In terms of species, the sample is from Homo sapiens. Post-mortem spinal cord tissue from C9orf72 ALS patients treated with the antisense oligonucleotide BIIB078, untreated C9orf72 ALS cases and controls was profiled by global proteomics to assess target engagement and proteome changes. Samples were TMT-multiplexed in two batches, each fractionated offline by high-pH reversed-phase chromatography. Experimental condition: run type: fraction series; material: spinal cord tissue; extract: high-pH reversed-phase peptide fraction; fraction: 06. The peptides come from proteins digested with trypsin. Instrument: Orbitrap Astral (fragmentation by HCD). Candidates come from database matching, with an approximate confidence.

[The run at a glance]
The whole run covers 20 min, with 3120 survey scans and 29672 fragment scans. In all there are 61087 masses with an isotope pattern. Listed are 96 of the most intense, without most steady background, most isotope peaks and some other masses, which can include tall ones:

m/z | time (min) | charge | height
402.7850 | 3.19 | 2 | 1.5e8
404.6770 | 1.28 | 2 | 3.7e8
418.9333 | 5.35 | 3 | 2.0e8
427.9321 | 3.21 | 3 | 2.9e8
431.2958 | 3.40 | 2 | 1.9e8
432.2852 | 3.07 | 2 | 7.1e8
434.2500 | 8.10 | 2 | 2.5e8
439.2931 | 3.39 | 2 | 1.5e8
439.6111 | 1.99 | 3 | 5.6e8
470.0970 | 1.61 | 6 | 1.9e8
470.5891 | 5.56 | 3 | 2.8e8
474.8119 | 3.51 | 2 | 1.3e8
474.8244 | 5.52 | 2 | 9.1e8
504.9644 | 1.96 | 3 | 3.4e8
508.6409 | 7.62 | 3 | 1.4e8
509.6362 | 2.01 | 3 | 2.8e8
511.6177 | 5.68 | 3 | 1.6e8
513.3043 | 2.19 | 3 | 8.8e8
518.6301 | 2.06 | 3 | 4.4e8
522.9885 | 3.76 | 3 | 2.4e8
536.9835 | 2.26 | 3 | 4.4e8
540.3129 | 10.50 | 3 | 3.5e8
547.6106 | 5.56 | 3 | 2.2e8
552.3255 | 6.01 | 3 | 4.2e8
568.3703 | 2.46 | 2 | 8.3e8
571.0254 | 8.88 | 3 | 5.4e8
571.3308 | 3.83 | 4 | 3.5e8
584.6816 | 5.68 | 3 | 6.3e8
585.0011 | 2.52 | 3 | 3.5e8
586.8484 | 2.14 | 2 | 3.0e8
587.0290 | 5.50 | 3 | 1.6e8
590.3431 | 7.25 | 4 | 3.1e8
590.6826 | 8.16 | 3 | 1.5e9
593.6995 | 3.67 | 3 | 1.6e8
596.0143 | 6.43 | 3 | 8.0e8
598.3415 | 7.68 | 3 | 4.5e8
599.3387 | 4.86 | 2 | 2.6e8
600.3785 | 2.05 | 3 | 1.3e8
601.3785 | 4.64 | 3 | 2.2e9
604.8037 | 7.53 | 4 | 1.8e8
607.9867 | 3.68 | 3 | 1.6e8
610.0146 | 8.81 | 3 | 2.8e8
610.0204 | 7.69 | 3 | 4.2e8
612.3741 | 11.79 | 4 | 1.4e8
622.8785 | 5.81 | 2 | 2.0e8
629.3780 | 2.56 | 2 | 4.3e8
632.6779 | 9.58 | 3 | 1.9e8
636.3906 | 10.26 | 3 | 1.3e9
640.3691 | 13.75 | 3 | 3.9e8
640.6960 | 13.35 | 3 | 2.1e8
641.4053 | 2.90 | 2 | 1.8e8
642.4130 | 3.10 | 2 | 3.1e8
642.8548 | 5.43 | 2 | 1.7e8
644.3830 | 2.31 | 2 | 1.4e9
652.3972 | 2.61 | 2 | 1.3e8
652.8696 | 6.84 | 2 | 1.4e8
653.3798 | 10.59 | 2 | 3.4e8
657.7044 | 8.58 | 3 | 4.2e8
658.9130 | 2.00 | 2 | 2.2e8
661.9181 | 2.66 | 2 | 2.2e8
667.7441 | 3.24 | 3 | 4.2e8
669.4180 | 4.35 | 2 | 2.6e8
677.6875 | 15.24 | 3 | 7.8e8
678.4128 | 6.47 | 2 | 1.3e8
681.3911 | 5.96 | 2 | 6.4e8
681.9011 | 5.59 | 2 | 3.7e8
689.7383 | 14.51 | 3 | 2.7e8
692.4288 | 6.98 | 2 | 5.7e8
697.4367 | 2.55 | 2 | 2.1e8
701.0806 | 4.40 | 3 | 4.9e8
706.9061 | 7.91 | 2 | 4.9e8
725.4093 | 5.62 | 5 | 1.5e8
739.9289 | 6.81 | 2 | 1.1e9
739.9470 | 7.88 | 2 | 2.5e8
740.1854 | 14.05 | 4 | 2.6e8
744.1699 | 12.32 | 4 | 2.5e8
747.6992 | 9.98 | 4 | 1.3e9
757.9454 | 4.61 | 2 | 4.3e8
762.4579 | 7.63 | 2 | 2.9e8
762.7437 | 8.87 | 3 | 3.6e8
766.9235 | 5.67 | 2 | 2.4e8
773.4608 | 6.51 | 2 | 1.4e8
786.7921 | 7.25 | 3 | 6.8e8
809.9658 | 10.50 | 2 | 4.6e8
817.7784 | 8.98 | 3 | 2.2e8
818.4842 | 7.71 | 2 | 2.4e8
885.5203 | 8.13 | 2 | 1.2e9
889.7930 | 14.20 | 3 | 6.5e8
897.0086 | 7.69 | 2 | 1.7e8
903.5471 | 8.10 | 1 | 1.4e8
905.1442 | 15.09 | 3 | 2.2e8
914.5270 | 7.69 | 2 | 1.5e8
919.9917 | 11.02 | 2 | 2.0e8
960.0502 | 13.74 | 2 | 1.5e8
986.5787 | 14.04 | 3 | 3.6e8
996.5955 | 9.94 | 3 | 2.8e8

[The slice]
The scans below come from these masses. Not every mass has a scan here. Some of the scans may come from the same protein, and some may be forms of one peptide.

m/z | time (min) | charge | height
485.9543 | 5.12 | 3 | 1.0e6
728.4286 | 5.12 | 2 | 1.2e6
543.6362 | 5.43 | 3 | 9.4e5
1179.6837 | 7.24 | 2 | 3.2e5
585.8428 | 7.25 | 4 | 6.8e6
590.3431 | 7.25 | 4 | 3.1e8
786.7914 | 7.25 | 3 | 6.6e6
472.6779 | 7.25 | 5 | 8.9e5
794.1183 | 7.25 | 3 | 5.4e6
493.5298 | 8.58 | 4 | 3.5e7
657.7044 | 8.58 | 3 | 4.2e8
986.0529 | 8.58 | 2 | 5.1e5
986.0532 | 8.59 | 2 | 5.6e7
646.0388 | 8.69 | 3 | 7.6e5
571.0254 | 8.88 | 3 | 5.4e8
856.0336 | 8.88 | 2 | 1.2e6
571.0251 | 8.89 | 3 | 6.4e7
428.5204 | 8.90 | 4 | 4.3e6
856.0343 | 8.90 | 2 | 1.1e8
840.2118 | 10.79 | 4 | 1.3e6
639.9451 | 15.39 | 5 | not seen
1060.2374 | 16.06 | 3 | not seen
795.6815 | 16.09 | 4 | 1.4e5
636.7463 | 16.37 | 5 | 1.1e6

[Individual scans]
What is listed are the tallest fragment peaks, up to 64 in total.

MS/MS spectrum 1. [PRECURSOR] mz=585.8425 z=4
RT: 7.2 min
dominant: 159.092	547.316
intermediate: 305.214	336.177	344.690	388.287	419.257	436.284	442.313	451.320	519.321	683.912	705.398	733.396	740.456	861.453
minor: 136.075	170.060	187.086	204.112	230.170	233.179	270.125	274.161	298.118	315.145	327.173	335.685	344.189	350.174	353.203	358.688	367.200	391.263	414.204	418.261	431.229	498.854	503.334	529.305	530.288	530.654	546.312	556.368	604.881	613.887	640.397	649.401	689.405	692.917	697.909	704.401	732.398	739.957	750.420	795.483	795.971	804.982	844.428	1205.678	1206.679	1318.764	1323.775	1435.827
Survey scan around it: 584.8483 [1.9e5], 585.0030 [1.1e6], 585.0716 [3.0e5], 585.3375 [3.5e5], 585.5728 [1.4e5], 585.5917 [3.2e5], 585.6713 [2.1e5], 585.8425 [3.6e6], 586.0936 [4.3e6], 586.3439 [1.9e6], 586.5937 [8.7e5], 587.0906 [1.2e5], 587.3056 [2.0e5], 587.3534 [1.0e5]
Peak labels:
451.32 y1
442.31 y2²⁺
498.85 y3²⁺
556.37 y4²⁺
604.88 y5²⁺
640.40 y6²⁺
683.91 y7²⁺
740.46 y8²⁺
419.26 b1
547.32 b2
733.40 b3
861.45 b4
795.48 y9-H2O²⁺
795.97 y9-NH3²⁺
529.31 b2-H2O
530.29 b2-NH3
844.43 b4-NH3
391.26 a1
519.32 a2
705.40 a3
315.15 internal-QW
159.09 imm. W
305.21 whole tag
Potential peptides: {"(tmtpro)-NQWQLSAD(-h2o)DLK(tmtpro)K(tmtpro)": "possible", "(tmtpro)-NQWQLS(-h2o)ADDLK(tmtpro)K(tmtpro)": "unlikely"}
The peaks do not settle the modification site.
From: 2',3'-cyclic-nucleotide 3'-phosphodiesterase (CNP, P09543)

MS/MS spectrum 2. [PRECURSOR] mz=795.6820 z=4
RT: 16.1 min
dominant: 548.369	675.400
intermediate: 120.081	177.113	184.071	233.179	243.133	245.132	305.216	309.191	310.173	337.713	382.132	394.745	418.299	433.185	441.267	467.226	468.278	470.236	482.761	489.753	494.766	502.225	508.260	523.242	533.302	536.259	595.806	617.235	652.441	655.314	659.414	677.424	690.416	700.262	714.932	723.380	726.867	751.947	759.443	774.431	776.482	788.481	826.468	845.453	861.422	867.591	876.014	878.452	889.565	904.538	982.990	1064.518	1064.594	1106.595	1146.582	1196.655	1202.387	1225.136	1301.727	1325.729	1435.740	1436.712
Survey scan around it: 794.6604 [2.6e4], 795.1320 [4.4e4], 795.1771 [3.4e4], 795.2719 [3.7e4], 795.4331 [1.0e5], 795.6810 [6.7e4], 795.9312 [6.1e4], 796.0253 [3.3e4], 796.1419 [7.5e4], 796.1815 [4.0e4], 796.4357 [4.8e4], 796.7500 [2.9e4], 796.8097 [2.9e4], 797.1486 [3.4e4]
Peak labels:
548.37 y2
776.48 y4
889.57 y5
418.30 b1
675.40 b3
788.48 b4
1064.59 b6
826.47 y11-H2O²⁺
441.27 internal-VLVE
120.08 imm. F
305.22 whole tag
Potential peptides: {"(tmtpro)-LEQLFEMADQYQYQVVLVEPK(tmtpro) via the M+1 peak": "probable"}
From: 2',3'-cyclic-nucleotide 3'-phosphodiesterase (CNP, P09543)

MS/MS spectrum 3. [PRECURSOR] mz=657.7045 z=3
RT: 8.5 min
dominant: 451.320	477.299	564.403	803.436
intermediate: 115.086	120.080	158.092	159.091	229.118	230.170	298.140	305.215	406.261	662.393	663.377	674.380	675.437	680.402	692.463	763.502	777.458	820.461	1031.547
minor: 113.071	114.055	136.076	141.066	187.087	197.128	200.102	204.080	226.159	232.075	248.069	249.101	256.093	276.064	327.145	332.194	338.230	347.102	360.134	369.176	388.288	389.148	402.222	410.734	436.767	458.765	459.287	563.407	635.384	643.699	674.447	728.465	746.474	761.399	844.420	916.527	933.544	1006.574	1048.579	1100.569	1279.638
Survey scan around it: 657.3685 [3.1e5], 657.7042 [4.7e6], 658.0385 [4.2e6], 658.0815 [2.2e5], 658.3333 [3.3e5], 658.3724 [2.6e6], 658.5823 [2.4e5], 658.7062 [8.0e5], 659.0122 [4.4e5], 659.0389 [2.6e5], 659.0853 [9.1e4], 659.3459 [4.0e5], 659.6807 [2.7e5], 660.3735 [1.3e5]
Peak labels:
451.32 y1
564.40 y2
692.46 y3
763.50 y4
406.26 b1
477.30 b2
663.38 b3
820.46 b4
410.73 b4²⁺
933.54 b5
1048.58 b6
1279.64 b8
674.45 y3-H2O
675.44 y3-NH3
746.47 y4-NH3
459.29 b2-H2O
803.44 b4-NH3
402.22 b4-NH3²⁺
916.53 b5-NH3
458.77 b5-NH3²⁺
1031.55 b6-NH3
635.38 a3
200.10 internal-AQ
204.08 internal-C(cam)A-CO
229.12 internal-LD
232.08 internal-C(cam)A
248.07 internal-DC(cam)-CO
276.06 internal-DC(cam)
347.10 internal-DC(cam)A
360.13 internal-C(cam)AQ
389.15 internal-LDC(cam)
159.09 imm. W
305.22 whole tag
Potential peptides: {"(tmtpro)-TAWR(cit)LDC(cam)AQLK(tmtpro)": "probable"}
From: 2',3'-cyclic-nucleotide 3'-phosphodiesterase (CNP, P09543)

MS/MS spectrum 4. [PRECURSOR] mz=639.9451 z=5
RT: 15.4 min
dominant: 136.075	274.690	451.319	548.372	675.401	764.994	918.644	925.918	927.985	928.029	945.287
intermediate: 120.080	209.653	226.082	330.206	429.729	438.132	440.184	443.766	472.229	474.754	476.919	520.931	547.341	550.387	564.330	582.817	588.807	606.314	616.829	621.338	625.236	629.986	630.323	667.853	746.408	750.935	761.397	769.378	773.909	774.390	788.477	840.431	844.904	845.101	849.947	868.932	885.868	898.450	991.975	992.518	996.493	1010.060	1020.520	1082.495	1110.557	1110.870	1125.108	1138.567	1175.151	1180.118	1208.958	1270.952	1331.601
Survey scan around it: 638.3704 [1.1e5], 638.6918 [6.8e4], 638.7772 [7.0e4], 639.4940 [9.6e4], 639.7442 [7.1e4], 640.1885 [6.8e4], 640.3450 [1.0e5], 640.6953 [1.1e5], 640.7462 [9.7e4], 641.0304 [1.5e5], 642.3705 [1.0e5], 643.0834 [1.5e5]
Peak labels:
451.32 y1
548.37 y2
274.69 y2²⁺
547.34 b2
675.40 b3
788.48 b4
330.21 y3-H2O²⁺
120.08 imm. F
136.08 imm. Y
Potential peptides: {"(tmtpro)-LEQLFEM(ox)ADQYQYQVVLVEPK(tmtpro) via the M+1 peak": "likely"}
From: 2',3'-cyclic-nucleotide 3'-phosphodiesterase (CNP, P09543), if the peptide is right

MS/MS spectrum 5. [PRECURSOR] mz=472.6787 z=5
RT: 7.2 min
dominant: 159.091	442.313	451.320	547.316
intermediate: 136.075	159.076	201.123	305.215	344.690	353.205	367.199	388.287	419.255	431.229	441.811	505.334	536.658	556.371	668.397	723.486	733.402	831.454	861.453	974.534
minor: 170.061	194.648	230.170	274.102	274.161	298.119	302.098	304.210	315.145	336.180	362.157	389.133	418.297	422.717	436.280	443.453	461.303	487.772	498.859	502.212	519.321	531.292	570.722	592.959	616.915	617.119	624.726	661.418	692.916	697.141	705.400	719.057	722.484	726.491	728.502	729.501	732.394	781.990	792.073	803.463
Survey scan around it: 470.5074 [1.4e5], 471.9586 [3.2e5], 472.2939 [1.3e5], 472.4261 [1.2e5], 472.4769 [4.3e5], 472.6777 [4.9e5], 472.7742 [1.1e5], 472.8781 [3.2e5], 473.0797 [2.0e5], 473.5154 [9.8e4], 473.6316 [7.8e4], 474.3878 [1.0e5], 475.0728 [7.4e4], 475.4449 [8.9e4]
Peak labels:
451.32 y1
442.31 y2²⁺
498.86 y3²⁺
556.37 y4²⁺
692.92 y7²⁺
419.26 b1
547.32 b2
733.40 b3
861.45 b4
974.53 b5
519.32 a2
705.40 a3
159.08 internal-SA
201.12 internal-LS
274.10 internal-SAD
302.10 internal-ADD
315.15 internal-QW
389.13 internal-SADD
661.42 internal-DLK(tmtpro)
159.09 imm. W
305.22 whole tag
Potential peptides: {"(tmtpro)-NQWQLSADDLK(tmtpro)K(tmtpro) via the M+1 peak": "confident"}
From: 2',3'-cyclic-nucleotide 3'-phosphodiesterase (CNP, P09543)

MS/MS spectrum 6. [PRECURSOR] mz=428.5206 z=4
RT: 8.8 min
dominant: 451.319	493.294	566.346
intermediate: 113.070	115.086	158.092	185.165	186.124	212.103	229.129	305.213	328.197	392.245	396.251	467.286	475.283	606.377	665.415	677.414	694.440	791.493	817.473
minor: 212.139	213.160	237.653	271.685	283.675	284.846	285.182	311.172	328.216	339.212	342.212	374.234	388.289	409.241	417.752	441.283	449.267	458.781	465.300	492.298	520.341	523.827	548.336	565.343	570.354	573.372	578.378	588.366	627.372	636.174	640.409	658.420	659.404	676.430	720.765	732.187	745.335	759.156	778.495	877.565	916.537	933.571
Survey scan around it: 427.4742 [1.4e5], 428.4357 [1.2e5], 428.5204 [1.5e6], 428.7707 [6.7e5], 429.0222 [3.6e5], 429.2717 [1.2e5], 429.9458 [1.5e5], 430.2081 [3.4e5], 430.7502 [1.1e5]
Peak labels:
451.32 y1
566.35 y2
283.68 y2²⁺
665.42 y3
778.50 y4
877.57 y5
392.25 b1
493.29 b2
606.38 b3
677.41 b4
417.75 b5²⁺
933.57 b6
467.29 b6²⁺
523.83 b7²⁺
548.34 y2-H2O
475.28 b2-H2O
588.37 b3-H2O
659.40 b4-H2O
817.47 b5-NH3
409.24 b5-NH3²⁺
916.54 b6-NH3
465.30 a2
578.38 a3
185.17 internal-VI-CO
213.16 internal-VI
229.13 internal-AR(cit)
328.20 internal-AR(cit)V
342.21 internal-LAR(cit)
441.28 internal-LAR(cit)V
305.21 whole tag
Potential peptides: {"(tmtpro)-STLAR(cit)VIVDK(tmtpro)": "probable"}
From: 2',3'-cyclic-nucleotide 3'-phosphodiesterase (CNP, P09543)

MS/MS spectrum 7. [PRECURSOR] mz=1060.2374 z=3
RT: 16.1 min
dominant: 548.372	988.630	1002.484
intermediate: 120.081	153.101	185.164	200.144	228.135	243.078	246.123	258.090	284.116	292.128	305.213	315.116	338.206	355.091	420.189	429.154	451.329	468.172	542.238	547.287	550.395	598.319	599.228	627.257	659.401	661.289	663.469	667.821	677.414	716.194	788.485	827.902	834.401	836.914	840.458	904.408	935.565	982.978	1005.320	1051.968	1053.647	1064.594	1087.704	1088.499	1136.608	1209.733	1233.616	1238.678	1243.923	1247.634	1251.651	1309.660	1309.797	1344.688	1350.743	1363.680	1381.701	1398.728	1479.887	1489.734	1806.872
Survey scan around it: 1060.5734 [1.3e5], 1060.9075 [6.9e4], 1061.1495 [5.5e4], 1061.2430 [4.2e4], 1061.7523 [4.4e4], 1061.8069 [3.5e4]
Peak labels:
548.37 y2
677.41 y3
988.63 y6
1087.70 y7
788.49 b4
1064.59 b6
1381.70 b9
659.40 y3-H2O
1363.68 b9-H2O
420.19 internal-QYQ
120.08 imm. F
305.21 whole tag
Potential peptides: {"(tmtpro)-LEQLFEMADQYQYQVVLVEPK(tmtpro)": "probable"}
From: 2',3'-cyclic-nucleotide 3'-phosphodiesterase (CNP, P09543)

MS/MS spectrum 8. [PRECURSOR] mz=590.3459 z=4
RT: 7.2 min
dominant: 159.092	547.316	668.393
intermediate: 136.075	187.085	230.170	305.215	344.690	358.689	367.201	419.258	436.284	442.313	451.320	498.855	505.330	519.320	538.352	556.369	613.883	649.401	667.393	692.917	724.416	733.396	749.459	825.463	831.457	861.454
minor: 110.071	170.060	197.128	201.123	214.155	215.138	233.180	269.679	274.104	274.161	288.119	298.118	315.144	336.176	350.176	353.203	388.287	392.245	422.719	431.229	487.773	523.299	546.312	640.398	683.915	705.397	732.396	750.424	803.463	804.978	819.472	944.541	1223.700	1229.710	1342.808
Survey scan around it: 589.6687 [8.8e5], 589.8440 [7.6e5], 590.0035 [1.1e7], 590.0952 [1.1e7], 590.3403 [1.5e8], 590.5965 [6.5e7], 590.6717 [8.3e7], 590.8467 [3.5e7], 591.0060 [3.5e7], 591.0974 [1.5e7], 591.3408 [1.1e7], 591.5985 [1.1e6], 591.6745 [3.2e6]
Peak labels:
451.32 y1
442.31 y2²⁺
498.86 y3²⁺
556.37 y4²⁺
613.88 y5²⁺
649.40 y6²⁺
692.92 y7²⁺
749.46 y8²⁺
419.26 b1
547.32 b2
733.40 b3
861.45 b4
640.40 y6-H2O²⁺
683.92 y7-H2O²⁺
804.98 y9-NH3²⁺
519.32 a2
705.40 a3
201.12 internal-LS
274.10 internal-SAD
315.14 internal-QW
159.09 imm. W
305.22 whole tag
Potential peptides: {"(tmtpro)-NQWQLSADDLK(tmtpro)K(tmtpro)": "confident"}
From: 2',3'-cyclic-nucleotide 3'-phosphodiesterase (CNP, P09543)
Probable second peptide in the scan: (tmtpro)-SIYYITGESK(tmtpro) (3+), giving b2 505.33, y2 538.35, y3 667.39, b3 668.39, y4 724.42, y5 825.46, b4 831.46, b5 944.54

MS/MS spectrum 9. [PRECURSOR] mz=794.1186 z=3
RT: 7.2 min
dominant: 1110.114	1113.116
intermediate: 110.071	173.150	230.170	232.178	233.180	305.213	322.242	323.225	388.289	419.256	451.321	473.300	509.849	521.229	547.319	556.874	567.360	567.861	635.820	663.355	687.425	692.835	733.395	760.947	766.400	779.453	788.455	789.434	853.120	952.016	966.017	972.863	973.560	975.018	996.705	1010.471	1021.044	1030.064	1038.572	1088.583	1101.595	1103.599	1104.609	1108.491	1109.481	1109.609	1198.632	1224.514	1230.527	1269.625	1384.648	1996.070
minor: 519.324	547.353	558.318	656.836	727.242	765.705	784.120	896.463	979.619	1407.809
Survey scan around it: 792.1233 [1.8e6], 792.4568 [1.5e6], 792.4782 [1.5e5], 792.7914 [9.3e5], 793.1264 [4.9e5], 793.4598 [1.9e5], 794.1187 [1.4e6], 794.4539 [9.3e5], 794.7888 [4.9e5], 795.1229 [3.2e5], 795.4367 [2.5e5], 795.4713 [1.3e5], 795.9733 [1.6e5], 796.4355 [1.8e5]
Peak labels:
451.32 y1
996.71 y3
567.36 y4²⁺
419.26 b1
547.32 b2
733.40 b3
1384.65 b9
519.32 a2
305.21 whole tag
567.86 y4²⁺ 13C
Potential peptides: {"(tmtpro)-NQWQLSADDLK(tmtpro)K(tmtpro) with a sodium ion in place of a proton (+21.982 Da); the site is not settled": "possible"}
From: 2',3'-cyclic-nucleotide 3'-phosphodiesterase (CNP, P09543), if the peptide is right

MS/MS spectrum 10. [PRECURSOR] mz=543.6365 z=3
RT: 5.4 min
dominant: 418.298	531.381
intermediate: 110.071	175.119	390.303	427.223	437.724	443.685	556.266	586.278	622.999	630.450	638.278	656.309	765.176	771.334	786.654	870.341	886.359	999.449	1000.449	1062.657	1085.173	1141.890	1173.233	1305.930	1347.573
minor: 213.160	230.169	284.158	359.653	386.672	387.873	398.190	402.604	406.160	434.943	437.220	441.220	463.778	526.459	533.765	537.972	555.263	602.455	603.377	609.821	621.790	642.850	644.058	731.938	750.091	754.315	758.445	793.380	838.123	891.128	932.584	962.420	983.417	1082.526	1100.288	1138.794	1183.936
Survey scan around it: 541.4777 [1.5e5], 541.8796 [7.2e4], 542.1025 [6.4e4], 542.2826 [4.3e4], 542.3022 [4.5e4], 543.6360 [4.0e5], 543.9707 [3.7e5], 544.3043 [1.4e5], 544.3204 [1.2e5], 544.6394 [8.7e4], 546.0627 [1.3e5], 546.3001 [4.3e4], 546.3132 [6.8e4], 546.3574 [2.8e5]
Peak labels:
175.12 y1
441.22 y3
555.26 y4
656.31 y5
771.33 y6
886.36 y7
443.69 y7²⁺
999.45 y8
418.30 b1
531.38 b2
630.45 b3
754.32 y6-NH3
390.30 a1
602.46 a3
213.16 internal-LV
110.07 imm. H
Potential peptides: {"(tmtpro)-ILVLDDTNHER": "confident"}
From: 2',3'-cyclic-nucleotide 3'-phosphodiesterase (CNP, P09543)

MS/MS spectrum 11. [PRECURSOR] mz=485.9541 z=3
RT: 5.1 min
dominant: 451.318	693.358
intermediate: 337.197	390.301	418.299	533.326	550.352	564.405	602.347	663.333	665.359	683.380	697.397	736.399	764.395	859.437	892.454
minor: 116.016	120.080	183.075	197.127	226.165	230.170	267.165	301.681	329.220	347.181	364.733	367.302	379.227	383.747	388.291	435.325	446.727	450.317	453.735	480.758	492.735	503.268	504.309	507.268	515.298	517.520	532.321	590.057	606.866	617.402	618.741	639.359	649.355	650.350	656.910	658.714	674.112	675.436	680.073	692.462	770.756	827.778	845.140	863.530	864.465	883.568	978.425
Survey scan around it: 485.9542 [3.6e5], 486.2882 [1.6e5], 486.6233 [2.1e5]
Against scan 3, the neutral mass is about 515.25 Da lighter. Shared peaks include that scan's y1, y2 and y3. Shifted by that mass: scan 3's b5 to 418.30 (b1 here), b6 to 533.33 (b2 here), b8 to 764.40 (b4 here).
Peak labels:
451.32 y1
226.17 y1²⁺
564.41 y2
692.46 y3
418.30 b1
533.33 b2
693.36 b3
764.40 b4
892.45 b5
675.44 y3-NH3
390.30 a1
665.36 a3
736.40 a4
Potential peptides: {"(tmtpro)-LDC(cam)AQLK(tmtpro)": "confident"}
From: 2',3'-cyclic-nucleotide 3'-phosphodiesterase (CNP, P09543)

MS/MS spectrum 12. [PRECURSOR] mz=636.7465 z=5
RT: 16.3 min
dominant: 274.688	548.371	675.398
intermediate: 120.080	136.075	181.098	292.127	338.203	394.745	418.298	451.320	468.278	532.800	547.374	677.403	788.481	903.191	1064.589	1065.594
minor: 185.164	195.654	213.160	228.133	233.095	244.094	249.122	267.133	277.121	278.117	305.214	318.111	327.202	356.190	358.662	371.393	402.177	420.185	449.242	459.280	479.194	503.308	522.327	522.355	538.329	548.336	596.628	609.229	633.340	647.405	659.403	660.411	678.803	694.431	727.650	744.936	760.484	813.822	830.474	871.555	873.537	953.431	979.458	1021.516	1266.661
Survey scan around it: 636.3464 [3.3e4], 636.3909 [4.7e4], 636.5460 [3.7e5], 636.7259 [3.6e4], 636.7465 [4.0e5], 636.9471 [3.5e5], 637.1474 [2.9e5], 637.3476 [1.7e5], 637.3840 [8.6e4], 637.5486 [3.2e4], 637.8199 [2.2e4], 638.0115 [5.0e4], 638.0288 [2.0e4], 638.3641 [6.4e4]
Peak labels:
451.32 y1
548.37 y2
274.69 y2²⁺
418.30 b1
675.40 b3
788.48 b4
1064.59 b6
1266.66 b8
659.40 y3-H2O
871.56 y5-H2O
744.94 y10-H2O²⁺
647.41 a3
760.48 a4
185.16 internal-VL-CO
213.16 internal-VL
228.13 internal-QV
244.09 internal-DQ
292.13 internal-QY
318.11 internal-MAD
327.20 internal-QVV
420.19 internal-QYQ
479.19 internal-FEMA
120.08 imm. F
136.08 imm. Y
305.21 whole tag
660.41 y3-H2O 13C
1065.59 b6 13C
Potential peptides: {"(tmtpro)-LEQLFEMADQYQYQVVLVEPK(tmtpro) via the M+1 peak": "probable"}
From: 2',3'-cyclic-nucleotide 3'-phosphodiesterase (CNP, P09543)

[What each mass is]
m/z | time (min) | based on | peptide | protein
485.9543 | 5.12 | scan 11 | (tmtpro)-LDC(cam)AQLK(tmtpro) | CNP
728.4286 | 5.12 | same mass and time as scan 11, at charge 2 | (tmtpro)-LDC(cam)AQLK(tmtpro) | CNP
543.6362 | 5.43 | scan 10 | (tmtpro)-ILVLDDTNHER | CNP
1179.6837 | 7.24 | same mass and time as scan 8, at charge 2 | (tmtpro)-NQWQLSADDLK(tmtpro)K(tmtpro) | CNP
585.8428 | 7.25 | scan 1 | (tmtpro)-NQWQLSAD(-h2o)DLK(tmtpro)K(tmtpro) (site uncertain) | CNP
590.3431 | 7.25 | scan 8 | (tmtpro)-NQWQLSADDLK(tmtpro)K(tmtpro) | CNP
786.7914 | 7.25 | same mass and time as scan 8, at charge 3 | (tmtpro)-NQWQLSADDLK(tmtpro)K(tmtpro) | CNP
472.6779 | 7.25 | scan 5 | (tmtpro)-NQWQLSADDLK(tmtpro)K(tmtpro) via the M+1 peak | CNP
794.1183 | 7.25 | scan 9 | (tmtpro)-NQWQLSADDLK(tmtpro)K(tmtpro), carrying a sodium ion in place of a proton (+21.982 Da) at an undetermined site (only a guess) | CNP, if the peptide is right
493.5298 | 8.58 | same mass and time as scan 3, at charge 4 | (tmtpro)-TAWR(cit)LDC(cam)AQLK(tmtpro) | CNP
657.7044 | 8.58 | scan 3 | (tmtpro)-TAWR(cit)LDC(cam)AQLK(tmtpro) | CNP
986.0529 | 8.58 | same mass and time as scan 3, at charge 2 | (tmtpro)-TAWR(cit)LDC(cam)AQLK(tmtpro) | CNP
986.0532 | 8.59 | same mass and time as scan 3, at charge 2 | (tmtpro)-TAWR(cit)LDC(cam)AQLK(tmtpro) | CNP
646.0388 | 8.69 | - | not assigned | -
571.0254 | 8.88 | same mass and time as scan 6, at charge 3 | (tmtpro)-STLAR(cit)VIVDK(tmtpro) | CNP
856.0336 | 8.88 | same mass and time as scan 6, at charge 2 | (tmtpro)-STLAR(cit)VIVDK(tmtpro) | CNP
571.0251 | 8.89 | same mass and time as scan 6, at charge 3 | (tmtpro)-STLAR(cit)VIVDK(tmtpro) | CNP
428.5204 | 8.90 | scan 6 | (tmtpro)-STLAR(cit)VIVDK(tmtpro) | CNP
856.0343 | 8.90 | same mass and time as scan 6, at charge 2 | (tmtpro)-STLAR(cit)VIVDK(tmtpro) | CNP
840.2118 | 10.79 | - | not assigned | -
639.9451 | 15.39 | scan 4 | (tmtpro)-LEQLFEM(ox)ADQYQYQVVLVEPK(tmtpro) via the M+1 peak (uncertain) | CNP, if the peptide is right
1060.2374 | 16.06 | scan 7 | (tmtpro)-LEQLFEMADQYQYQVVLVEPK(tmtpro) | CNP
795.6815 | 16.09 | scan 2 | (tmtpro)-LEQLFEMADQYQYQVVLVEPK(tmtpro) via the M+1 peak | CNP
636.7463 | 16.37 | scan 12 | (tmtpro)-LEQLFEMADQYQYQVVLVEPK(tmtpro) via the M+1 peak | CNP

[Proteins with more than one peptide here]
- Scans 1, 2, 3, 5, 6, 7, 8, 10, 11 and 12: 6 peptides of 2',3'-cyclic-nucleotide 3'-phosphodiesterase (CNP, P09543). These scans cover residues 64-73, 118-128, 131-162 and 165-176 of its 421 residues. Scans 4 and 9 may belong here too.